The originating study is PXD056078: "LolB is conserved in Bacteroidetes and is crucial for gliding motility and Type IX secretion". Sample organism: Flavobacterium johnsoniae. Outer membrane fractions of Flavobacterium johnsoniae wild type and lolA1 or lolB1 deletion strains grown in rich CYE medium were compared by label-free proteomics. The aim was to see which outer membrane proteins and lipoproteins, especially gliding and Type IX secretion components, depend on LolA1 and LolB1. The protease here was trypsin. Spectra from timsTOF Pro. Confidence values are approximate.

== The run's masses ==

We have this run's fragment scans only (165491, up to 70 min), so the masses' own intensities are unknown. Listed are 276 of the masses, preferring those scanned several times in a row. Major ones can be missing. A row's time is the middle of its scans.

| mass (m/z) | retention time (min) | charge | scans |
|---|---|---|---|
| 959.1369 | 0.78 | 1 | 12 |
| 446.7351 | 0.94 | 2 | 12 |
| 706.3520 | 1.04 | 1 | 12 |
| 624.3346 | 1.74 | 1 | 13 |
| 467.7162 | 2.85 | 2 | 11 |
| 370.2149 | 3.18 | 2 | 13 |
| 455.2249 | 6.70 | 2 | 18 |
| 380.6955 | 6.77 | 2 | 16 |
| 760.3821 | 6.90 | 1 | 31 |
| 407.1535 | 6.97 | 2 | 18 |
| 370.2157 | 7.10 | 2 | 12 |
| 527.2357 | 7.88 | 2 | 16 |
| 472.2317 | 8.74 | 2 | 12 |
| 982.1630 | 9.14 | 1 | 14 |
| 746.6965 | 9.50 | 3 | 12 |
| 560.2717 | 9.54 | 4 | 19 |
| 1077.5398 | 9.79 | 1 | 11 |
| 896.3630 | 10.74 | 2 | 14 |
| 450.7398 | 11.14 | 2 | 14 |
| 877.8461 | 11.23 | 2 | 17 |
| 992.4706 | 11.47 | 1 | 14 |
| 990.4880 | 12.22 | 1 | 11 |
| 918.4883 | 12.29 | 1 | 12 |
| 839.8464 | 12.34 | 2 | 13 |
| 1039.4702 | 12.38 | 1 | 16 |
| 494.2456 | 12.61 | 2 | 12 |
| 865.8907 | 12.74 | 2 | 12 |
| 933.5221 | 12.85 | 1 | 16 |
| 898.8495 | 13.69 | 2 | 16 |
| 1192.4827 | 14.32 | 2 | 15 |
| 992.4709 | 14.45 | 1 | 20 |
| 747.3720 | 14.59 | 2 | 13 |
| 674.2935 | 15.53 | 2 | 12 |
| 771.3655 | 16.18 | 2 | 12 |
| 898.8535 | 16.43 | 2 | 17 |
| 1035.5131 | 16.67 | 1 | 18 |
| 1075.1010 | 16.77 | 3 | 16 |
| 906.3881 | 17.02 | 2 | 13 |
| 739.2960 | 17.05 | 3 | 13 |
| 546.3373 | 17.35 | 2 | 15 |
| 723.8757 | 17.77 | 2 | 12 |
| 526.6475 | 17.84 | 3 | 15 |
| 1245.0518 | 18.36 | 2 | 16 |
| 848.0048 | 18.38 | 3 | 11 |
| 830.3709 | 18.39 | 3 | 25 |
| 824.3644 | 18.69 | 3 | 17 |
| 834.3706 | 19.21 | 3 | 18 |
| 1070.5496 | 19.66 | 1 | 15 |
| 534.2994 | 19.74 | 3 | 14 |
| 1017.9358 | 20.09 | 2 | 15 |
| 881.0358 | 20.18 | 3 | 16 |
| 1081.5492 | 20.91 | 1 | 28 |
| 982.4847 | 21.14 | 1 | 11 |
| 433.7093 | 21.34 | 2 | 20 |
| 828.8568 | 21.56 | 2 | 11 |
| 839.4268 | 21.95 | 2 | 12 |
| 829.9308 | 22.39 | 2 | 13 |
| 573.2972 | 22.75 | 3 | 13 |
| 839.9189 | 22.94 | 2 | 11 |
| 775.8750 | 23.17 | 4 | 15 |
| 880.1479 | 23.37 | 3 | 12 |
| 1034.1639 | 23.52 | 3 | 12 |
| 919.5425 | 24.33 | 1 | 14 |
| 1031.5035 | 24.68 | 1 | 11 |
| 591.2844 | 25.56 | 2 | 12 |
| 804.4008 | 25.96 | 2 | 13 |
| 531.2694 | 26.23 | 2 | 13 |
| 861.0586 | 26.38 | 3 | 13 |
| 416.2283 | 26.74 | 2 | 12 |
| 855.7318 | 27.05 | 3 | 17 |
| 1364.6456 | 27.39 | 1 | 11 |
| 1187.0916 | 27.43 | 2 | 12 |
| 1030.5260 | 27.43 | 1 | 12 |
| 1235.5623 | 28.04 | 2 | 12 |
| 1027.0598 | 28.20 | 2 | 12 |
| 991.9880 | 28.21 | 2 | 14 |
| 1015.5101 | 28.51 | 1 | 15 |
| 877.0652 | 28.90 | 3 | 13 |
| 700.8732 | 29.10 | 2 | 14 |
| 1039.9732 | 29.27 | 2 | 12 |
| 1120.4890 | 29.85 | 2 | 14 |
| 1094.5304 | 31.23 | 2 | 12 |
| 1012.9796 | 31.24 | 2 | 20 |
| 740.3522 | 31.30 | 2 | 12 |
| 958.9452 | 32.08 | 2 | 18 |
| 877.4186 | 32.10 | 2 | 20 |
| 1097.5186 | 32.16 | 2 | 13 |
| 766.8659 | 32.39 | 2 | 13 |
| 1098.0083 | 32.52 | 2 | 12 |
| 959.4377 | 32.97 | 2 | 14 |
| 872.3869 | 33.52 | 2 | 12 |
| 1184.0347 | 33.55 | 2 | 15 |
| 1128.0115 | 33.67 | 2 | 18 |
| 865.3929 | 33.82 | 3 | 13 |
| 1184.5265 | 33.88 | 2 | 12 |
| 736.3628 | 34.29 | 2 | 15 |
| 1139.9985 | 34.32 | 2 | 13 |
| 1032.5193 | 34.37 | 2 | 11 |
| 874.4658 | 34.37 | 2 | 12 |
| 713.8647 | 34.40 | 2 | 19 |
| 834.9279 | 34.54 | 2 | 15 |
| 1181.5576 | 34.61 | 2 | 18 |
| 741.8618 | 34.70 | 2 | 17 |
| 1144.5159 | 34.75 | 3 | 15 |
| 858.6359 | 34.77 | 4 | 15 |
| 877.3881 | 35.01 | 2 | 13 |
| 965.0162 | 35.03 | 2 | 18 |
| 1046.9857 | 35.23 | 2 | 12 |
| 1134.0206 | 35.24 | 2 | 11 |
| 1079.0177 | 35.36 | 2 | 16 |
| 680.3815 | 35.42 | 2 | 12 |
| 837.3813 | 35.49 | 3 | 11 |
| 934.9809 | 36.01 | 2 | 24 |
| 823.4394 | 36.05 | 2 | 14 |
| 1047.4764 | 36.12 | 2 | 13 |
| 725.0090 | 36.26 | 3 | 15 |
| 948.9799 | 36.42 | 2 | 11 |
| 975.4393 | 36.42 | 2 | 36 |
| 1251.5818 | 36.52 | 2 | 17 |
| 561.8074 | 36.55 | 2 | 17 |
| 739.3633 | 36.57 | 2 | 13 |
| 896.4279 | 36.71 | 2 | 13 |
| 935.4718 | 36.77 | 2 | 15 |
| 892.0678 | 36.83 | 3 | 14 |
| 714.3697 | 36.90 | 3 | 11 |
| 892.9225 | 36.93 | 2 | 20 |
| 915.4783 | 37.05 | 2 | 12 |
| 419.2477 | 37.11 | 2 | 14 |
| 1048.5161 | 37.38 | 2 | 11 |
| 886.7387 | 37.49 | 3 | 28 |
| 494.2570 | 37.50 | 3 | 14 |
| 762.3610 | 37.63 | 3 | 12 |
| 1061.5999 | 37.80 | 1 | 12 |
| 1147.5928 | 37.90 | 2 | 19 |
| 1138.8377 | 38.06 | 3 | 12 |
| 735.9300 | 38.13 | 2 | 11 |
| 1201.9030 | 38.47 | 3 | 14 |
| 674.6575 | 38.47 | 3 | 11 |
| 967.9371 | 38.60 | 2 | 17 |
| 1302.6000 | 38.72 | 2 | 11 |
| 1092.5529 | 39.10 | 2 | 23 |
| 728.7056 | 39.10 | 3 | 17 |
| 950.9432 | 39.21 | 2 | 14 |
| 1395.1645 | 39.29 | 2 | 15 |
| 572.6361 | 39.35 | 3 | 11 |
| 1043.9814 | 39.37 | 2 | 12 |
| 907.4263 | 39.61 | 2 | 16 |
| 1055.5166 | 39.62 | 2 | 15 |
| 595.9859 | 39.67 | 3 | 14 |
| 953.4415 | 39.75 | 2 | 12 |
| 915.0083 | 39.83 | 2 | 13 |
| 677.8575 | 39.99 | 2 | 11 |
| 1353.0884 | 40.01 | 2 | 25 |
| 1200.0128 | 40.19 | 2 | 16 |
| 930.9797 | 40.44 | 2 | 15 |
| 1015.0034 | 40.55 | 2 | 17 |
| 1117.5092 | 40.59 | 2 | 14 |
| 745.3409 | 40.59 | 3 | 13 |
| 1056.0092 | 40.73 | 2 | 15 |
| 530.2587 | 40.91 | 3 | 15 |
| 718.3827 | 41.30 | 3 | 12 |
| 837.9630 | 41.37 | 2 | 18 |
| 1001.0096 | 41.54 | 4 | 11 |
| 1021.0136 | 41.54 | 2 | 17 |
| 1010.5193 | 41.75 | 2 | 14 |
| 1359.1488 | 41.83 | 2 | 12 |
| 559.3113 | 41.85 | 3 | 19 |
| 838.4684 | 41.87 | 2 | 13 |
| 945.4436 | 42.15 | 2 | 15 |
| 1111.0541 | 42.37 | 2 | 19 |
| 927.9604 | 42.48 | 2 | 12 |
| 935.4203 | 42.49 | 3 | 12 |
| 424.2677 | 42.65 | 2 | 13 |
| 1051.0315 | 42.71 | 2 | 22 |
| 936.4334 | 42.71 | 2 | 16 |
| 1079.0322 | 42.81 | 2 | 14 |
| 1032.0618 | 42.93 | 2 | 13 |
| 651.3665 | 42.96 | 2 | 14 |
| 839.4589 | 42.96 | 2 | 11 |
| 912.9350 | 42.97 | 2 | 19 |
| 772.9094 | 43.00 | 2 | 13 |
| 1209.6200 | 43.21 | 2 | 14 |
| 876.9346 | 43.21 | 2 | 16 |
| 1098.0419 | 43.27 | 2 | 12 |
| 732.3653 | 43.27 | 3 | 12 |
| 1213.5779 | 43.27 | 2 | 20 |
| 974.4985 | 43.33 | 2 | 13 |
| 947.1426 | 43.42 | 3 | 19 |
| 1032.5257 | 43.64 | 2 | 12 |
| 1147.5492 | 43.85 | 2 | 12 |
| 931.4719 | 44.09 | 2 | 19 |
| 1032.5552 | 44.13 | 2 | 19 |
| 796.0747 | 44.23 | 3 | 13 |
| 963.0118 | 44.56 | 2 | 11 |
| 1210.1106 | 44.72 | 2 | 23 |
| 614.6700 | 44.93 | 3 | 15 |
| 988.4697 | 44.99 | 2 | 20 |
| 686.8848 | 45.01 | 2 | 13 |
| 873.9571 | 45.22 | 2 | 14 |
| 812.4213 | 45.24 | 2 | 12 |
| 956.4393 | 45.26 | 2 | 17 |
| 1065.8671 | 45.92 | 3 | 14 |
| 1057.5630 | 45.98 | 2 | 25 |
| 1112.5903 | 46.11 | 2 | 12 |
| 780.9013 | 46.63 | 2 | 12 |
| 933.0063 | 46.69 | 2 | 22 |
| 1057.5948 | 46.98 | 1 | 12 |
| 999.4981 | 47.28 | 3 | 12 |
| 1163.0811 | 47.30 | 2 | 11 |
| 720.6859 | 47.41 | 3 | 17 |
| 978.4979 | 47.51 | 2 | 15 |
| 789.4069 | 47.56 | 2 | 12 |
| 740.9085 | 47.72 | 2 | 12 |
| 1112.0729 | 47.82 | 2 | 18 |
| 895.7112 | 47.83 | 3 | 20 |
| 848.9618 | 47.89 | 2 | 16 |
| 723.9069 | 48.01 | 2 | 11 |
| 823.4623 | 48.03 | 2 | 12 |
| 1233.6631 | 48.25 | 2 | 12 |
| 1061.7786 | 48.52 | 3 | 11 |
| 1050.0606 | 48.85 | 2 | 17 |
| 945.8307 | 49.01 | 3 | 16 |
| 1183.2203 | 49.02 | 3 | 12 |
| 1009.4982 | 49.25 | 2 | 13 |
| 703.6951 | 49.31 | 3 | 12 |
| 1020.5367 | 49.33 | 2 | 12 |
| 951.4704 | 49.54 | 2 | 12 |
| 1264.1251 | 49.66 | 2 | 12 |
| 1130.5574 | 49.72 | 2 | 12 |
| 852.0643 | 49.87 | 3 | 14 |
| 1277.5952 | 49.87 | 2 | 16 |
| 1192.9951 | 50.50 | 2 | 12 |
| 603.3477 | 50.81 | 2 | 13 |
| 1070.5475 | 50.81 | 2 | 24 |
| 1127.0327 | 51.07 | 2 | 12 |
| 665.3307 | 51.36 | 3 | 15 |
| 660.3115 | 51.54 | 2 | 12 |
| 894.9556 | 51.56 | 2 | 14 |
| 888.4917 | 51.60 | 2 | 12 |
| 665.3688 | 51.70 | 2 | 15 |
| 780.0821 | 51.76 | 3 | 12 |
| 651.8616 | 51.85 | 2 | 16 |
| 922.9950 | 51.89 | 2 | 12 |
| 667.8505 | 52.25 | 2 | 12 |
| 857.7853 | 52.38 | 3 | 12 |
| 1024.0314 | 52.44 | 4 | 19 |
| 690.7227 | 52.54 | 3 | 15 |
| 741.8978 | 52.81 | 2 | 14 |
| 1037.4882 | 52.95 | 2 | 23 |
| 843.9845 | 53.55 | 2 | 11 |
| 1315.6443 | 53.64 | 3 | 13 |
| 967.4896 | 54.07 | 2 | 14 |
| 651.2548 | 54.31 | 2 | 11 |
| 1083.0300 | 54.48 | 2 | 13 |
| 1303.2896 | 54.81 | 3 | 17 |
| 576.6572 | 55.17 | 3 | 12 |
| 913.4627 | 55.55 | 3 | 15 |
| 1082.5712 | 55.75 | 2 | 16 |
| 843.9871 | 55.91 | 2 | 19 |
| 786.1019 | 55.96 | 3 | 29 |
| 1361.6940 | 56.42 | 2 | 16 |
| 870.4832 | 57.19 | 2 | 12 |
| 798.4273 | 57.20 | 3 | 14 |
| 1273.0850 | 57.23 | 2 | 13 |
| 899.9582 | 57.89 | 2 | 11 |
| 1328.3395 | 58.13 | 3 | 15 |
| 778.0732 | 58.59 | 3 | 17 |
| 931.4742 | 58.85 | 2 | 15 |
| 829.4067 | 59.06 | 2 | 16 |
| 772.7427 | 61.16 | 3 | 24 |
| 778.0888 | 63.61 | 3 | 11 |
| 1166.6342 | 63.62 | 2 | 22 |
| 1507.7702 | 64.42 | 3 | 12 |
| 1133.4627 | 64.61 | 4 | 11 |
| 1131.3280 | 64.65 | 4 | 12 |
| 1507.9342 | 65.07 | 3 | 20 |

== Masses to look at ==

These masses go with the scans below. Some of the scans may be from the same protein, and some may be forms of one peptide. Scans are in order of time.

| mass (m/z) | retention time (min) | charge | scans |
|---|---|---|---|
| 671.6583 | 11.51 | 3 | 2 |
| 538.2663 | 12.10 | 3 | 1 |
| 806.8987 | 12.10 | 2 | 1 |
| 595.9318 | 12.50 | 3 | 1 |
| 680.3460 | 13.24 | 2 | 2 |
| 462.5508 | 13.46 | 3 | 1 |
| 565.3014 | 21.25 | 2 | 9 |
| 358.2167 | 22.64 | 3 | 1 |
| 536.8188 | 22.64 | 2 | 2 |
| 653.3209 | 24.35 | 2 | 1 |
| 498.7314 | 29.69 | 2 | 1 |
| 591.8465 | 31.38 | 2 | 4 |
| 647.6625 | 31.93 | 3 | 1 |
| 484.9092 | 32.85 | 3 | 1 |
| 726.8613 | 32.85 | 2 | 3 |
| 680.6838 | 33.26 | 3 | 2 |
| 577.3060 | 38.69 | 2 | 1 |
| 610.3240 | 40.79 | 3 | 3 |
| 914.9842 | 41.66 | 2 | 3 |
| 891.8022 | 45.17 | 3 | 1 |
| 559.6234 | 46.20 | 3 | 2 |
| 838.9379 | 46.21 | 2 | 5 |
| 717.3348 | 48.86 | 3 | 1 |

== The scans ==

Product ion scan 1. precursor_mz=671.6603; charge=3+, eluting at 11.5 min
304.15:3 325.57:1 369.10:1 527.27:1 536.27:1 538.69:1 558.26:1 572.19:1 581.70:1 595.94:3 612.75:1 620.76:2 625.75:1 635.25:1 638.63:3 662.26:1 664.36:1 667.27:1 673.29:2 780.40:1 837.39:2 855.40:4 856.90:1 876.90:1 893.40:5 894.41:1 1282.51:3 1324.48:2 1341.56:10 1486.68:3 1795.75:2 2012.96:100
What it could be:
1) VKNANHIEVDC(cam)SARDER (0.90)
Fragment ions:
558.26: y4-NH3
595.94: y15 3+
638.63: y16 3+
664.36: b6
855.40: b15 2+
893.40: y7
1486.68: y12
2012.96: p

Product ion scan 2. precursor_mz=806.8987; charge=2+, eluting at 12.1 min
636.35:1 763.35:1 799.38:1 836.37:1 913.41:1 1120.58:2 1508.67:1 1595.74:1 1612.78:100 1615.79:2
What it could be:
1) VKNANHIEVDC(cam)SAR (0.60)
Fragment ions:
836.37: y7
1120.58: b10
1612.78: p

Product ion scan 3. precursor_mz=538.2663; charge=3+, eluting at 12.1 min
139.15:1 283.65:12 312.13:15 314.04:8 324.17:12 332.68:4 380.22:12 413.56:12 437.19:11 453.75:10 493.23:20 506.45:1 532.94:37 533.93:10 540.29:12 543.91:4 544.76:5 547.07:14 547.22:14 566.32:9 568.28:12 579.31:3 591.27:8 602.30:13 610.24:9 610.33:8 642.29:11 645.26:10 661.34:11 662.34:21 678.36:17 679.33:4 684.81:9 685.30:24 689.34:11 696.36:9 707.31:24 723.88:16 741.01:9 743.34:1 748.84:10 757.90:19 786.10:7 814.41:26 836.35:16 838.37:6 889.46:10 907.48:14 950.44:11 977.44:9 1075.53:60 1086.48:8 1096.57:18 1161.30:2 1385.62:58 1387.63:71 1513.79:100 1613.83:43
What it could be:
1) VKNANHIEVDC(cam)SAR (0.90)
Fragment ions:
324.17: b6-NH3 2+
332.68: b6 2+
380.22: b7-H2O 2+
437.19: int(NANH)
453.75: b8 2+
493.23: y4
684.81: y12-NH3 2+
707.31: y6
748.84: y13-NH3 2+
836.35: y7
889.46: b8-NH3
1086.48: y9
1385.62: y12

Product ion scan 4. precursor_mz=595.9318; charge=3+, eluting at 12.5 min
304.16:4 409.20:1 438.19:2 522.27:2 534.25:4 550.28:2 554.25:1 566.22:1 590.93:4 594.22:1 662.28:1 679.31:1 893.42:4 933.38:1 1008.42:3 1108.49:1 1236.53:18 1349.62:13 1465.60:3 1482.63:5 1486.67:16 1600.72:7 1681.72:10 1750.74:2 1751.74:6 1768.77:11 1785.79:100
What it could be:
1) NANHIEVDC(cam)SARDER (0.99)
Fragment ions:
304.16: y2
438.19: y7-H2O 2+
550.28: b5
554.25: y9 2+
662.28: b6-NH3
679.31: b6
893.42: b8
1008.42: y8
1236.53: y10
1349.62: y11
1465.60: b13-NH3
1482.63: b13
1486.67: y12
1600.72: y13
1785.79: p

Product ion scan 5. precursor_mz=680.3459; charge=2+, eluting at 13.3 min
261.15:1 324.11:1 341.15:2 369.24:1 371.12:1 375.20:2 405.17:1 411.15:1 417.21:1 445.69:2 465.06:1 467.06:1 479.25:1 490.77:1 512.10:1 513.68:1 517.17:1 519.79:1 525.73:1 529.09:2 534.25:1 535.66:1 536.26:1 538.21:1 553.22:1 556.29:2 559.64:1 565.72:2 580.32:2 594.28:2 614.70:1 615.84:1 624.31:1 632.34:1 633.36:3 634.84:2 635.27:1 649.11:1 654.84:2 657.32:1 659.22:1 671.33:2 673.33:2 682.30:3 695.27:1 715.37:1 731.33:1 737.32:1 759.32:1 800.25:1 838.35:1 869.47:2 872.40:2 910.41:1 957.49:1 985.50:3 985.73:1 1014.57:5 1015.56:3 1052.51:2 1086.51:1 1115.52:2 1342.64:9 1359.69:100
What it could be:
1) ERQESELINNK (0.90)
Fragment ions:
375.20: y3
731.33: a6
759.32: b6
872.40: b7
985.50: b8
1359.69: p

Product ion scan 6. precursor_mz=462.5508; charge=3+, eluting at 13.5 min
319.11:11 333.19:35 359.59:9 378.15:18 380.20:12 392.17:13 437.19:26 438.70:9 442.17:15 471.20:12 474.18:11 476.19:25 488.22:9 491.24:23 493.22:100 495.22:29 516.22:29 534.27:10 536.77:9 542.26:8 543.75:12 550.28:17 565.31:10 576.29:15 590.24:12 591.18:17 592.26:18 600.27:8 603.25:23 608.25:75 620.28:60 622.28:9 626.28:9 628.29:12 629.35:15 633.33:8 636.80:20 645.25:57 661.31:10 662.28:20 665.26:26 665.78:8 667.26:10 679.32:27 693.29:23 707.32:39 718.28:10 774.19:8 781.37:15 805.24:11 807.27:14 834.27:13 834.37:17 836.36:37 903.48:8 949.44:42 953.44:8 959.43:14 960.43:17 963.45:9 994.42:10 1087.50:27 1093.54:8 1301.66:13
Against scan 3, this peptide measures about 227.15 Da lighter. Recurring here: scan 3's y4, y6 and y7.
What it could be:
1) NANHIEVDC(cam)SAR (0.90)
Fragment ions:
333.19: y3
380.20: int(HIE)
437.19: b4
438.70: b8-NH3 2+
476.19: y4-NH3
493.22: y4
543.75: y9 2+
550.28: b5
590.24: y5-H2O
592.26: y10-NH3 2+
608.25: y5
661.31: b6-H2O
662.28: b6-NH3
679.32: b6
707.32: y6
836.36: y7
949.44: y8

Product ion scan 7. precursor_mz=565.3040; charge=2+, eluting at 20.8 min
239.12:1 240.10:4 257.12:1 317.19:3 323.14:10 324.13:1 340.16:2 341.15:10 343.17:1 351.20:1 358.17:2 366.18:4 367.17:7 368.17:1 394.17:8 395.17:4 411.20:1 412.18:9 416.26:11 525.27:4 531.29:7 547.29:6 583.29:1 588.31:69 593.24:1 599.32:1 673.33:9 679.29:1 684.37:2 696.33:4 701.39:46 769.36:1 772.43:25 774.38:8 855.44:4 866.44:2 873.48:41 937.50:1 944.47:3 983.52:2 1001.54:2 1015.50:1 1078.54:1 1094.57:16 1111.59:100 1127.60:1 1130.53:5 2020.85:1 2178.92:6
What it could be:
1) QQTALGDVAAR (0.99)
Fragment ions:
239.12: b2-H2O
240.10: b2-NH3
257.12: b2
317.19: y3
340.16: b3-H2O
341.15: b3-NH3
351.20: y7 2+
358.17: b3
411.20: b4-H2O
412.18: b4-NH3
416.26: y4
525.27: b5-NH3
531.29: y5
588.31: y6
599.32: b6
684.37: y7-NH3
696.33: b7-H2O
701.39: y7
772.43: y8
866.44: b9-H2O
873.48: y9
983.52: y10-H2O
1001.54: y10

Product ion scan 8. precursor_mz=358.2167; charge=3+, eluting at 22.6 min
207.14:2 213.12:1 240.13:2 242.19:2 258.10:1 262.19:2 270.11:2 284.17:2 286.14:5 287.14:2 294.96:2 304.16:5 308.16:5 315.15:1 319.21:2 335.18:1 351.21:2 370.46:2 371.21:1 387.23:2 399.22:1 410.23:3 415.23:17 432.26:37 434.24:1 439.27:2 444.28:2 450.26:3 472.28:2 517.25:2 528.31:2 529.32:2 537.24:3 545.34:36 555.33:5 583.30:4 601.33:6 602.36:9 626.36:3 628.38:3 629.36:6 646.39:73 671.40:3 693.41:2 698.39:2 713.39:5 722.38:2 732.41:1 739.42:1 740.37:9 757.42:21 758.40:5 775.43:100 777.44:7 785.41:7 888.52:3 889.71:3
What it could be:
1) LAIETIKER (0.99)
Fragment ions:
242.19: int(IK)
287.14: y2-NH3
304.16: y2
415.23: y3-NH3
432.26: y3
472.28: int(ETIK)
528.31: b5
545.34: y4
628.38: y5-H2O
629.36: y5-NH3
646.39: y5
757.42: y6-H2O
758.40: y6-NH3
775.43: y6
888.52: y7

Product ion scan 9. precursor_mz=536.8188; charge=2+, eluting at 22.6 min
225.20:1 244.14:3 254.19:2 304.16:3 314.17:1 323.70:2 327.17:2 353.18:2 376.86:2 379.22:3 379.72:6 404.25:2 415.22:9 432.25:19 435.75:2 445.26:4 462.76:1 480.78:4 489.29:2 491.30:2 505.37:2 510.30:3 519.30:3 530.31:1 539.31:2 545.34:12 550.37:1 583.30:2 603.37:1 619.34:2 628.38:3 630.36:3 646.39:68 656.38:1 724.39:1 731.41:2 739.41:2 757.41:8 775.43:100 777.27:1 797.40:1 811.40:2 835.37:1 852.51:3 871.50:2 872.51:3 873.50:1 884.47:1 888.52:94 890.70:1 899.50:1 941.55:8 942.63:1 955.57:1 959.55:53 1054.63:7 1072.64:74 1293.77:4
Same neutral mass as scan 8, in a different charge state and at about the same time. Recurring here: that scan's y2, y3, y4, y5, y6 and y7.
What it could be:
1) LAIETIKER (0.99)
Fragment ions:
304.16: y2
314.17: int(AIE)
323.70: y5 2+
379.22: y6-H2O 2+
415.22: y3-NH3
432.25: y3
435.75: y7-H2O 2+
510.30: b5-H2O
545.34: y4
628.38: y5-H2O
646.39: y5
757.41: y6-H2O
775.43: y6
871.50: y7-NH3
888.52: y7
941.55: y8-H2O
959.55: y8
1072.64: p

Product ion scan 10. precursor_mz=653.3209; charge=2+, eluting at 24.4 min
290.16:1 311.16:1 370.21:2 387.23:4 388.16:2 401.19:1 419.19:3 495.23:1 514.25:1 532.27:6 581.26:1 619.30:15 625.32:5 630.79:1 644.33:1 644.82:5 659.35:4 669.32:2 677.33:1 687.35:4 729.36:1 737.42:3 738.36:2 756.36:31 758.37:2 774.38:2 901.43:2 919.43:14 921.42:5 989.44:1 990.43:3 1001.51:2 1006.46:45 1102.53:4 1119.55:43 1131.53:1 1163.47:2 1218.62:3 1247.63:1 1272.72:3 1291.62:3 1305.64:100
What it could be:
1) SVISYHSLEDR (0.99)
Fragment ions:
387.23: b4
388.16: int(SYH)
419.19: y3
532.27: y4
619.30: y5
644.33: p-H2O 2+
644.82: p-NH3 2+
659.35: a6
687.35: b6
738.36: y6-H2O
756.36: y6
774.38: b7
901.43: y7-H2O
919.43: y7
989.44: y8-NH3
1006.46: y8
1102.53: y9-NH3
1119.55: y9
1131.53: b10
1218.62: y10
1305.64: p

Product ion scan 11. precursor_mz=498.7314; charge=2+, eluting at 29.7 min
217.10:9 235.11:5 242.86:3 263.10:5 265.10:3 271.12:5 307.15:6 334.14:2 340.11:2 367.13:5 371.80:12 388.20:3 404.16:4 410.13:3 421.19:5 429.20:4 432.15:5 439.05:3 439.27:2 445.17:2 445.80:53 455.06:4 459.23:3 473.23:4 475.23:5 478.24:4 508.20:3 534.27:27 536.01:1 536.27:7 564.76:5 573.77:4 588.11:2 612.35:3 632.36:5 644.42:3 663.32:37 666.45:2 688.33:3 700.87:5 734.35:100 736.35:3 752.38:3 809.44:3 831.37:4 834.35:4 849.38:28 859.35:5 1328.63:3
What it could be:
1) FDAELDMR (0.90)
Fragment ions:
235.11: a2
263.10: b2
334.14: b3
404.16: y3-NH3
421.19: y3
445.17: b4-H2O
534.27: y4
663.32: y5
734.35: y6
831.37: y7-H2O
849.38: y7

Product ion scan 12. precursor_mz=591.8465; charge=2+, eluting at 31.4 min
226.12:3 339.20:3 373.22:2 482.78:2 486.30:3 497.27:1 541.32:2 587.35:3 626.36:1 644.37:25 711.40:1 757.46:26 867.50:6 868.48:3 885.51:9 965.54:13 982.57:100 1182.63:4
What it could be:
1) TVPQIGTITPR (0.99)
Fragment ions:
226.12: int(PQ)
339.20: int(PQI)
373.22: y3
482.78: y9-H2O 2+
486.30: y4
497.27: int(PQIGT)
541.32: y10 2+
587.35: y5
626.36: y6-H2O
644.37: y6
757.46: y7
867.50: y8-H2O
868.48: y8-NH3
885.51: y8
965.54: y9-NH3
982.57: y9

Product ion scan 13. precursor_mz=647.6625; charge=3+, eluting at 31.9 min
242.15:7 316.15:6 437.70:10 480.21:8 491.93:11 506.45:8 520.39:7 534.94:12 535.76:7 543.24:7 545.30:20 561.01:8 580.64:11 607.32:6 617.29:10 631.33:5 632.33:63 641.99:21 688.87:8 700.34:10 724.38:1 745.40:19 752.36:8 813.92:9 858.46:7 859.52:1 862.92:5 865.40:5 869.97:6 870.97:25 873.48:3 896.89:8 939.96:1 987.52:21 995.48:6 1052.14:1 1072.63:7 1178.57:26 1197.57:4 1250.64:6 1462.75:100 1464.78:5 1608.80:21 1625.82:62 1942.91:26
What it could be:
1) SDLYSKPYNQISEQLR (0.90)
Fragment ions:
242.15: int(QI)
316.15: b3
545.30: y4
632.33: y5
641.99: p-NH3 3+
869.97: y14 2+
873.48: y7
987.52: y8
1462.75: y12
1608.80: y13-NH3
1625.82: y13

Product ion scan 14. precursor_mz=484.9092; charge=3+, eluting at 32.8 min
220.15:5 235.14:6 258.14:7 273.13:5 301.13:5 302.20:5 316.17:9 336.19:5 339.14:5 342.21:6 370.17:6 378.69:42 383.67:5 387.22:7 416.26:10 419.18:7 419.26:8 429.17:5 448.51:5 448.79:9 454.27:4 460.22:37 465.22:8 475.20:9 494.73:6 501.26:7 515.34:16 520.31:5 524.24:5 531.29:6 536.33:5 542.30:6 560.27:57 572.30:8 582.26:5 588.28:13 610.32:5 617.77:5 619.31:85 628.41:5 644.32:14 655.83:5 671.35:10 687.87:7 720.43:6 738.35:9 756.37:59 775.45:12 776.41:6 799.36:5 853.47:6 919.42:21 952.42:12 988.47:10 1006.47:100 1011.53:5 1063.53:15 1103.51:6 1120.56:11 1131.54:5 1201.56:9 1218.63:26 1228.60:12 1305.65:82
Relative to scan 10, the neutral mass is about 147.08 Da heavier. Shared peaks include that scan's y3, y5, y6, y7, y8 and y10.
What it could be:
1) FSVISYHSLEDR (0.99)
Fragment ions:
301.13: int(YH)
316.17: b3-H2O
370.17: y6-NH3 2+
378.69: y6 2+
419.18: y3
460.22: y7 2+
494.73: y8-H2O 2+
560.27: y9 2+
619.31: y5
644.32: y11-H2O 2+
738.35: y6-H2O
756.37: y6
919.42: y7
988.47: y8-H2O
1006.47: y8
1218.63: y10
1305.65: y11

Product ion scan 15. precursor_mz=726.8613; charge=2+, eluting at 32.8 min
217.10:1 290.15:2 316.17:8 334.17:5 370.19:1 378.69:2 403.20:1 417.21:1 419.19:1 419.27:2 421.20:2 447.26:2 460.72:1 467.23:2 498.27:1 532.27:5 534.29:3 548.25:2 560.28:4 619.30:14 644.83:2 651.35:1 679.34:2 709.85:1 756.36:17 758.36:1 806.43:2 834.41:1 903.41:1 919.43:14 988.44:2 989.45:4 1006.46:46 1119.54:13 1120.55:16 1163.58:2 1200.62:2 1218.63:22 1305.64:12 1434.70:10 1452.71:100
The same neutral mass as scan 14, in a different charge state and at about the same time. Recurring here: that scan's y5, y6, y6 2+, y7, y8, y9 2+, y10 and y11.
What it could be:
1) FSVISYHSLEDR (0.99)
Fragment ions:
217.10: b2-H2O
290.15: y2
316.17: b3-H2O
334.17: b3
378.69: y6 2+
419.19: y3
419.27: a4
447.26: b4
467.23: int(HSLE)
532.27: y4
534.29: b5
560.28: y9 2+
619.30: y5
679.34: b6-H2O
756.36: y6
834.41: b7
919.43: y7
988.44: y8-H2O
989.45: y8-NH3
1006.46: y8
1119.54: y9
1120.55: y9 isotope
1163.58: b10
1200.62: y10-H2O
1218.63: y10
1305.64: y11
1452.71: p

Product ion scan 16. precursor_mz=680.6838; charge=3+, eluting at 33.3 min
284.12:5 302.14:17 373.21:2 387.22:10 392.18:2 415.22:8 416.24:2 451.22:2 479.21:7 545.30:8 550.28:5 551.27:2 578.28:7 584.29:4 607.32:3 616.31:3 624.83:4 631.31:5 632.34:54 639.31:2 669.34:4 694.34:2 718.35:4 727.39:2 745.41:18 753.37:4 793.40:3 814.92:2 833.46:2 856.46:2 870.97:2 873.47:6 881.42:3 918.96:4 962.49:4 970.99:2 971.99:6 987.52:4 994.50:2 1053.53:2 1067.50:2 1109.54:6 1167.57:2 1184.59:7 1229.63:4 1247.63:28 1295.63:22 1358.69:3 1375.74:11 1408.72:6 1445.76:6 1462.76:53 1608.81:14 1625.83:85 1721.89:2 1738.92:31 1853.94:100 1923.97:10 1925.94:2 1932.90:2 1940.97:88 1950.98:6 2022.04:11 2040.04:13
Against scan 13, the neutral mass is about 99.06 Da heavier. Recurring here: scan 13's y4, y5, y7, y8, y12 and y13. Moved by the same mass: that scan's b3 to 415.22 (b4 here).
What it could be:
1) VSDLYSKPYNQISEQLR (0.99)
Fragment ions:
284.12: b3-H2O
302.14: b3
373.21: y6 2+
387.22: a4
392.18: int(DLY)
415.22: b4
479.21: int(SDLY)
545.30: y4
550.28: a5
578.28: b5
584.29: b10 2+
616.31: int(PYNQI)
632.34: y5
639.31: b11-H2O 2+
745.41: y6
793.40: b7
856.46: y7-NH3
873.47: y7
918.96: y15-NH3 2+
962.49: y16-NH3 2+
970.99: y16 2+
987.52: y8
1053.53: b9
1167.57: b10
1229.63: y10-H2O
1247.63: y10
1295.63: b11
1358.69: y11-NH3
1375.74: y11
1408.72: b12
1445.76: y12-NH3
1462.76: y12
1608.81: y13-NH3
1625.83: y13
1721.89: y14-NH3
1738.92: y14
1853.94: y15
1923.97: y16-NH3
1940.97: y16
2040.04: p

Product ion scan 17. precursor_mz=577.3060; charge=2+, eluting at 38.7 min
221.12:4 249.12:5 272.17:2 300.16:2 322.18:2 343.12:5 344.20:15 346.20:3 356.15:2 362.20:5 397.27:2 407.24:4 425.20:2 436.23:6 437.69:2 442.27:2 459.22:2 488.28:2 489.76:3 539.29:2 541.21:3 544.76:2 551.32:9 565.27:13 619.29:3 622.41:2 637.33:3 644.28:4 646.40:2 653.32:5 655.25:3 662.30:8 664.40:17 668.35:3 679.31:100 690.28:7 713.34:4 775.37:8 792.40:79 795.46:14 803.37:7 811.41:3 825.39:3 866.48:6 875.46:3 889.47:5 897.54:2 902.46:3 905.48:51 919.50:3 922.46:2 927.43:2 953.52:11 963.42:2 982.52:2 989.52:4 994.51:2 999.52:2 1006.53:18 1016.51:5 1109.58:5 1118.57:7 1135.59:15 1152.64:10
What it could be:
1) FTLINENFR (0.99)
Fragment ions:
249.12: b2
322.18: y2
344.20: b3-H2O
362.20: b3
436.23: y3
442.27: int(TLIN)
565.27: y4
662.30: y5-NH3
679.31: y5
775.37: y6-NH3
792.40: y6
905.48: y7
989.52: y8-NH3
1006.53: y8

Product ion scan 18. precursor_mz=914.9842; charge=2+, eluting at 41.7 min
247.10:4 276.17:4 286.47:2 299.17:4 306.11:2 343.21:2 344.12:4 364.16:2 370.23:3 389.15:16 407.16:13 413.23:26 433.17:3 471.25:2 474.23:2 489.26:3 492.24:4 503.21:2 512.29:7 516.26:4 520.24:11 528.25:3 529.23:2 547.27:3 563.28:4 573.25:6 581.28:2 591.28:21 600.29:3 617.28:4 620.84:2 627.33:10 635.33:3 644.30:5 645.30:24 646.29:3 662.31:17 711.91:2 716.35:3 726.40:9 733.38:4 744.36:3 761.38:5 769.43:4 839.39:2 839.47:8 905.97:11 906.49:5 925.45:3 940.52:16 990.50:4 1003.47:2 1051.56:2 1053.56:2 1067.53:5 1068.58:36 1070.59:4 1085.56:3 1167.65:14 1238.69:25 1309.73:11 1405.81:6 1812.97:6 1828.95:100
What it could be:
1) EYNLAAVQTIVDVHTR (0.99)
Fragment ions:
276.17: y2
299.17: int(NLA)
389.15: b3-H2O
407.16: b3
413.23: y3
492.24: a4
503.21: b4-NH3
512.29: y4
520.24: b4
563.28: a5
591.28: b5
627.33: y5
644.30: b6-H2O
662.31: b6
711.91: y13 2+
726.40: y6
744.36: b7-NH3
761.38: b7
839.47: y7
905.97: p-H2O 2+
940.52: y8
990.50: b9
1051.56: y9-NH3
1068.58: y9
1085.56: b10-H2O
1167.65: y10
1238.69: y11
1309.73: y12
1828.95: p

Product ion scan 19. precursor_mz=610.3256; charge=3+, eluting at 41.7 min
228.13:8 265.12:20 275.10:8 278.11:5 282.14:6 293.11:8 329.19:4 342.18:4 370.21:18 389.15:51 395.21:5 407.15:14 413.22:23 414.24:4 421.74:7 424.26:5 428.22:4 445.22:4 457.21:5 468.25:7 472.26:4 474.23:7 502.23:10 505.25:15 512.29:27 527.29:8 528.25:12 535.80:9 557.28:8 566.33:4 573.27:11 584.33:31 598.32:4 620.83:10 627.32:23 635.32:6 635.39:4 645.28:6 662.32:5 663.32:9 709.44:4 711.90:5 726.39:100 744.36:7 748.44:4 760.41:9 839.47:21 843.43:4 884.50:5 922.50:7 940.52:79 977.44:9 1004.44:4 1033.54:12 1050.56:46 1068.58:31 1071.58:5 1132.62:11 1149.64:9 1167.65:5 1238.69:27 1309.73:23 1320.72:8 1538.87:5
Same neutral mass as scan 18, at another charge and at about the same time. Shared peaks include scan 18's y6, y7, y8, y9, y10, y11, y12 and y13 2+.
What it could be:
1) EYNLAAVQTIVDVHTR (0.99)
Fragment ions:
228.13: int(NL)
265.12: a2
275.10: b2-H2O
293.11: b2
370.21: int(NLAA)
389.15: b3-H2O
395.21: y3-H2O
407.15: b3
413.22: y3
502.23: b4-H2O
512.29: y4
573.27: b5-H2O
584.33: y10 2+
627.32: y5
645.28: b6-NH3
662.32: b6
711.90: y13 2+
726.39: y6
744.36: b7-NH3
760.41: y14-NH3 2+
839.47: y7
922.50: y8-H2O
940.52: y8
1050.56: y9-H2O
1068.58: y9
1149.64: y10-H2O
1167.65: y10
1238.69: y11
1309.73: y12

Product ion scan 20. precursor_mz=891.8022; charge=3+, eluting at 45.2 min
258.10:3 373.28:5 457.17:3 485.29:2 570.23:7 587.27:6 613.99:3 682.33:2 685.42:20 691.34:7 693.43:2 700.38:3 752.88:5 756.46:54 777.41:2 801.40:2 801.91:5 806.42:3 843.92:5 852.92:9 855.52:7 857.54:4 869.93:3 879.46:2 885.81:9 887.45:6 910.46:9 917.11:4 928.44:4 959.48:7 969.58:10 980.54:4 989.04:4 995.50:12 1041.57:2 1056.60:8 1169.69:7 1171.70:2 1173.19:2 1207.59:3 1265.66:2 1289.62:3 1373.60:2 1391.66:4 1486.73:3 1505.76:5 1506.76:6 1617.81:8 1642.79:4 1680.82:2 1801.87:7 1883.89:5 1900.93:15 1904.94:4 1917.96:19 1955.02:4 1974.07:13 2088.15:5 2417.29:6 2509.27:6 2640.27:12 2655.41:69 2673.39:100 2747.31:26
What it could be:
1) QESELINNKDYGLLSNVAPSQIIK (0.99)
Fragment ions:
258.10: b2
373.28: y3
485.29: y9 2+
570.23: b5-NH3
587.27: b5
682.33: b6-H2O
685.42: y6
752.88: b13 2+
756.46: y7
843.92: b15-H2O 2+
852.92: b15 2+
855.52: y8
885.81: p-H2O 3+
928.44: b8
959.48: b17 2+
969.58: y9
1056.60: y10
1169.69: y11
1207.59: b22 2+
1391.66: b12
1486.73: b13-H2O
1617.81: b14
1801.87: b16-NH3
1900.93: b17-NH3
1917.96: b17
1974.07: y18
2509.27: b23-H2O

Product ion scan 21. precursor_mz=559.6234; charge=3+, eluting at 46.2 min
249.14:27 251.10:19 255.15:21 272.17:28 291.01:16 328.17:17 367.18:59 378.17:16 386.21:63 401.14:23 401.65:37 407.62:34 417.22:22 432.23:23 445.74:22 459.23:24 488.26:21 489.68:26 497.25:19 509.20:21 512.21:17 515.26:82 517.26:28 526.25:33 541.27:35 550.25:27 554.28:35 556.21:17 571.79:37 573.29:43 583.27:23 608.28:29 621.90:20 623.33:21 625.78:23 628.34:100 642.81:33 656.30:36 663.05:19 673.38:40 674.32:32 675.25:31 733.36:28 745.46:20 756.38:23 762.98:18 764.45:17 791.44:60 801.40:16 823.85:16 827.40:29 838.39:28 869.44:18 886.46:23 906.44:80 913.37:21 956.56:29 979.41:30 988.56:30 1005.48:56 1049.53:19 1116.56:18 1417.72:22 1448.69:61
What it could be:
1) VLPNTFVDYIENPR (0.99)
Fragment ions:
255.15: y2-NH3
272.17: y2
378.17: int(VDY)
386.21: y3
515.26: y4
628.34: y5
869.44: b8-NH3
886.46: b8
1049.53: b9

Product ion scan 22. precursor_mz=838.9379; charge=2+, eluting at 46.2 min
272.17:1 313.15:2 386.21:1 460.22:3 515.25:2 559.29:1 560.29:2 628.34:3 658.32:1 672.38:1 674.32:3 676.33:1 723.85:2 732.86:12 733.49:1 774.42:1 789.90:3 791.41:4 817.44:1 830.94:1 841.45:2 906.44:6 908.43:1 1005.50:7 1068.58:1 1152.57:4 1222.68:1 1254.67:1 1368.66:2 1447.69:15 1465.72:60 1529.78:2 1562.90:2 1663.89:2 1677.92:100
Same neutral mass as scan 21, in a different charge state and at about the same time. The peaks in common include that scan's y2, y3 and y5.
What it could be:
1) VLPNTFVDYIENPR (0.99)
Fragment ions:
272.17: y2
313.15: int(PNT)
386.21: y3
460.22: int(PNTF)
628.34: y5
672.38: b6
674.32: int(PNTFVD)
723.85: y12-H2O 2+
732.86: y12 2+
791.41: y6
906.44: y7
1005.50: y8
1152.57: y9
1447.69: y12-NH3

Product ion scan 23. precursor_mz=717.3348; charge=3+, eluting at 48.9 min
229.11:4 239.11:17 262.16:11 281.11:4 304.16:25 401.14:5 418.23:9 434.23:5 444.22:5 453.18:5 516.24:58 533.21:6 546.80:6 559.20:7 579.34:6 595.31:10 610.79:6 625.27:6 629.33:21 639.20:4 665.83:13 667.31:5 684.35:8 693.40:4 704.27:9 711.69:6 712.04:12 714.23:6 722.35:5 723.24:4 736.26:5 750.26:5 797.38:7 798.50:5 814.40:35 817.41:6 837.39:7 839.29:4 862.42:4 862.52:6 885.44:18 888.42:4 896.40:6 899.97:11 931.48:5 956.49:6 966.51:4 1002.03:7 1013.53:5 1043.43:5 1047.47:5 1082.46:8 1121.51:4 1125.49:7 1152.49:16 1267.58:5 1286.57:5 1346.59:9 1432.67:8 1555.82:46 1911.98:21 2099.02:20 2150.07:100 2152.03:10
What it could be:
1) LFAFDQDEDALANALPDER (0.90)
Fragment ions:
304.16: y2
516.24: y4
629.33: y5
722.35: b6
797.38: y7-NH3
814.40: y7
837.39: b7
885.44: y8
1152.49: b10

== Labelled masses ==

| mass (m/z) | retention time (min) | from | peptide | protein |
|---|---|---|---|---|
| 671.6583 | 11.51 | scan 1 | VKNANHIEVDC(cam)SARDER | Type 2A encapsulin shell protein SrpI-like domain-containing protein (A0A1M5IPY1) |
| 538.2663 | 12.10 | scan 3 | VKNANHIEVDC(cam)SAR | Type 2A encapsulin shell protein SrpI-like domain-containing protein (A0A1M5IPY1) |
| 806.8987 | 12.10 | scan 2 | VKNANHIEVDC(cam)SAR (uncertain) | Type 2A encapsulin shell protein SrpI-like domain-containing protein (A0A1M5IPY1), if the peptide is right |
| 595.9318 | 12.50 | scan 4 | NANHIEVDC(cam)SARDER | Type 2A encapsulin shell protein SrpI-like domain-containing protein (A0A1M5IPY1) |
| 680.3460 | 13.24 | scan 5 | ERQESELINNK | Type 2A encapsulin shell protein SrpI-like domain-containing protein (A0A1M5IPY1) |
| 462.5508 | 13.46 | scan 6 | NANHIEVDC(cam)SAR | Type 2A encapsulin shell protein SrpI-like domain-containing protein (A0A1M5IPY1) |
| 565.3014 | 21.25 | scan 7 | QQTALGDVAAR | Type 2A encapsulin shell protein SrpI-like domain-containing protein (A0A1M5IPY1) |
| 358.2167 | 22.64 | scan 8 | LAIETIKER | Type 2A encapsulin shell protein SrpI-like domain-containing protein (A0A1M5IPY1) |
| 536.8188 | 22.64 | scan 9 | LAIETIKER | Type 2A encapsulin shell protein SrpI-like domain-containing protein (A0A1M5IPY1) |
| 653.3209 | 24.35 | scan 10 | SVISYHSLEDR | rsmH |
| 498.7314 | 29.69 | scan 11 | FDAELDMR | rsmH |
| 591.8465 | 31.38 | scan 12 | TVPQIGTITPR | Type 2A encapsulin shell protein SrpI-like domain-containing protein (A0A1M5IPY1) |
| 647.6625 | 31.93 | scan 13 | SDLYSKPYNQISEQLR | Type 2A encapsulin shell protein SrpI-like domain-containing protein (A0A1M5IPY1) |
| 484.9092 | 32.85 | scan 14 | FSVISYHSLEDR | rsmH |
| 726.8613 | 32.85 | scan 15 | FSVISYHSLEDR | rsmH |
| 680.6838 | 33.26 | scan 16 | VSDLYSKPYNQISEQLR | Type 2A encapsulin shell protein SrpI-like domain-containing protein (A0A1M5IPY1) |
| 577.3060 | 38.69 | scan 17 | FTLINENFR | rsmH |
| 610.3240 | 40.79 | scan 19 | EYNLAAVQTIVDVHTR | Type 2A encapsulin shell protein SrpI-like domain-containing protein (A0A1M5IPY1) |
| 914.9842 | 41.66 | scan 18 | EYNLAAVQTIVDVHTR | Type 2A encapsulin shell protein SrpI-like domain-containing protein (A0A1M5IPY1) |
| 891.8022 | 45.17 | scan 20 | QESELINNKDYGLLSNVAPSQIIK | Type 2A encapsulin shell protein SrpI-like domain-containing protein (A0A1M5IPY1) |
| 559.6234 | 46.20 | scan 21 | VLPNTFVDYIENPR | Type 2A encapsulin shell protein SrpI-like domain-containing protein (A0A1M5IPY1) |
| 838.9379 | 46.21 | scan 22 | VLPNTFVDYIENPR | Type 2A encapsulin shell protein SrpI-like domain-containing protein (A0A1M5IPY1) |
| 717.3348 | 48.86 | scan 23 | LFAFDQDEDALANALPDER | rsmH |

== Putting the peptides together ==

- Scans 1, 3, 4, 5, 6, 7, 8, 9, 12, 13, 16, 18, 19, 20, 21 and 22: 13 peptides of Type 2A encapsulin shell protein SrpI-like domain-containing protein (SAMN05444388_102184, A0A1M5IPY1). These scans cover residues 7-17, 25-35 and 56-152 of its 306 residues. Scan 2 may belong here too.
- Scans 10, 11, 14, 15, 17 and 23: 5 peptides of Ribosomal RNA small subunit methyltransferase H (rsmH, A5FIX6). These scans cover residues 52-79, 118-125 and 233-244 of its 302 residues.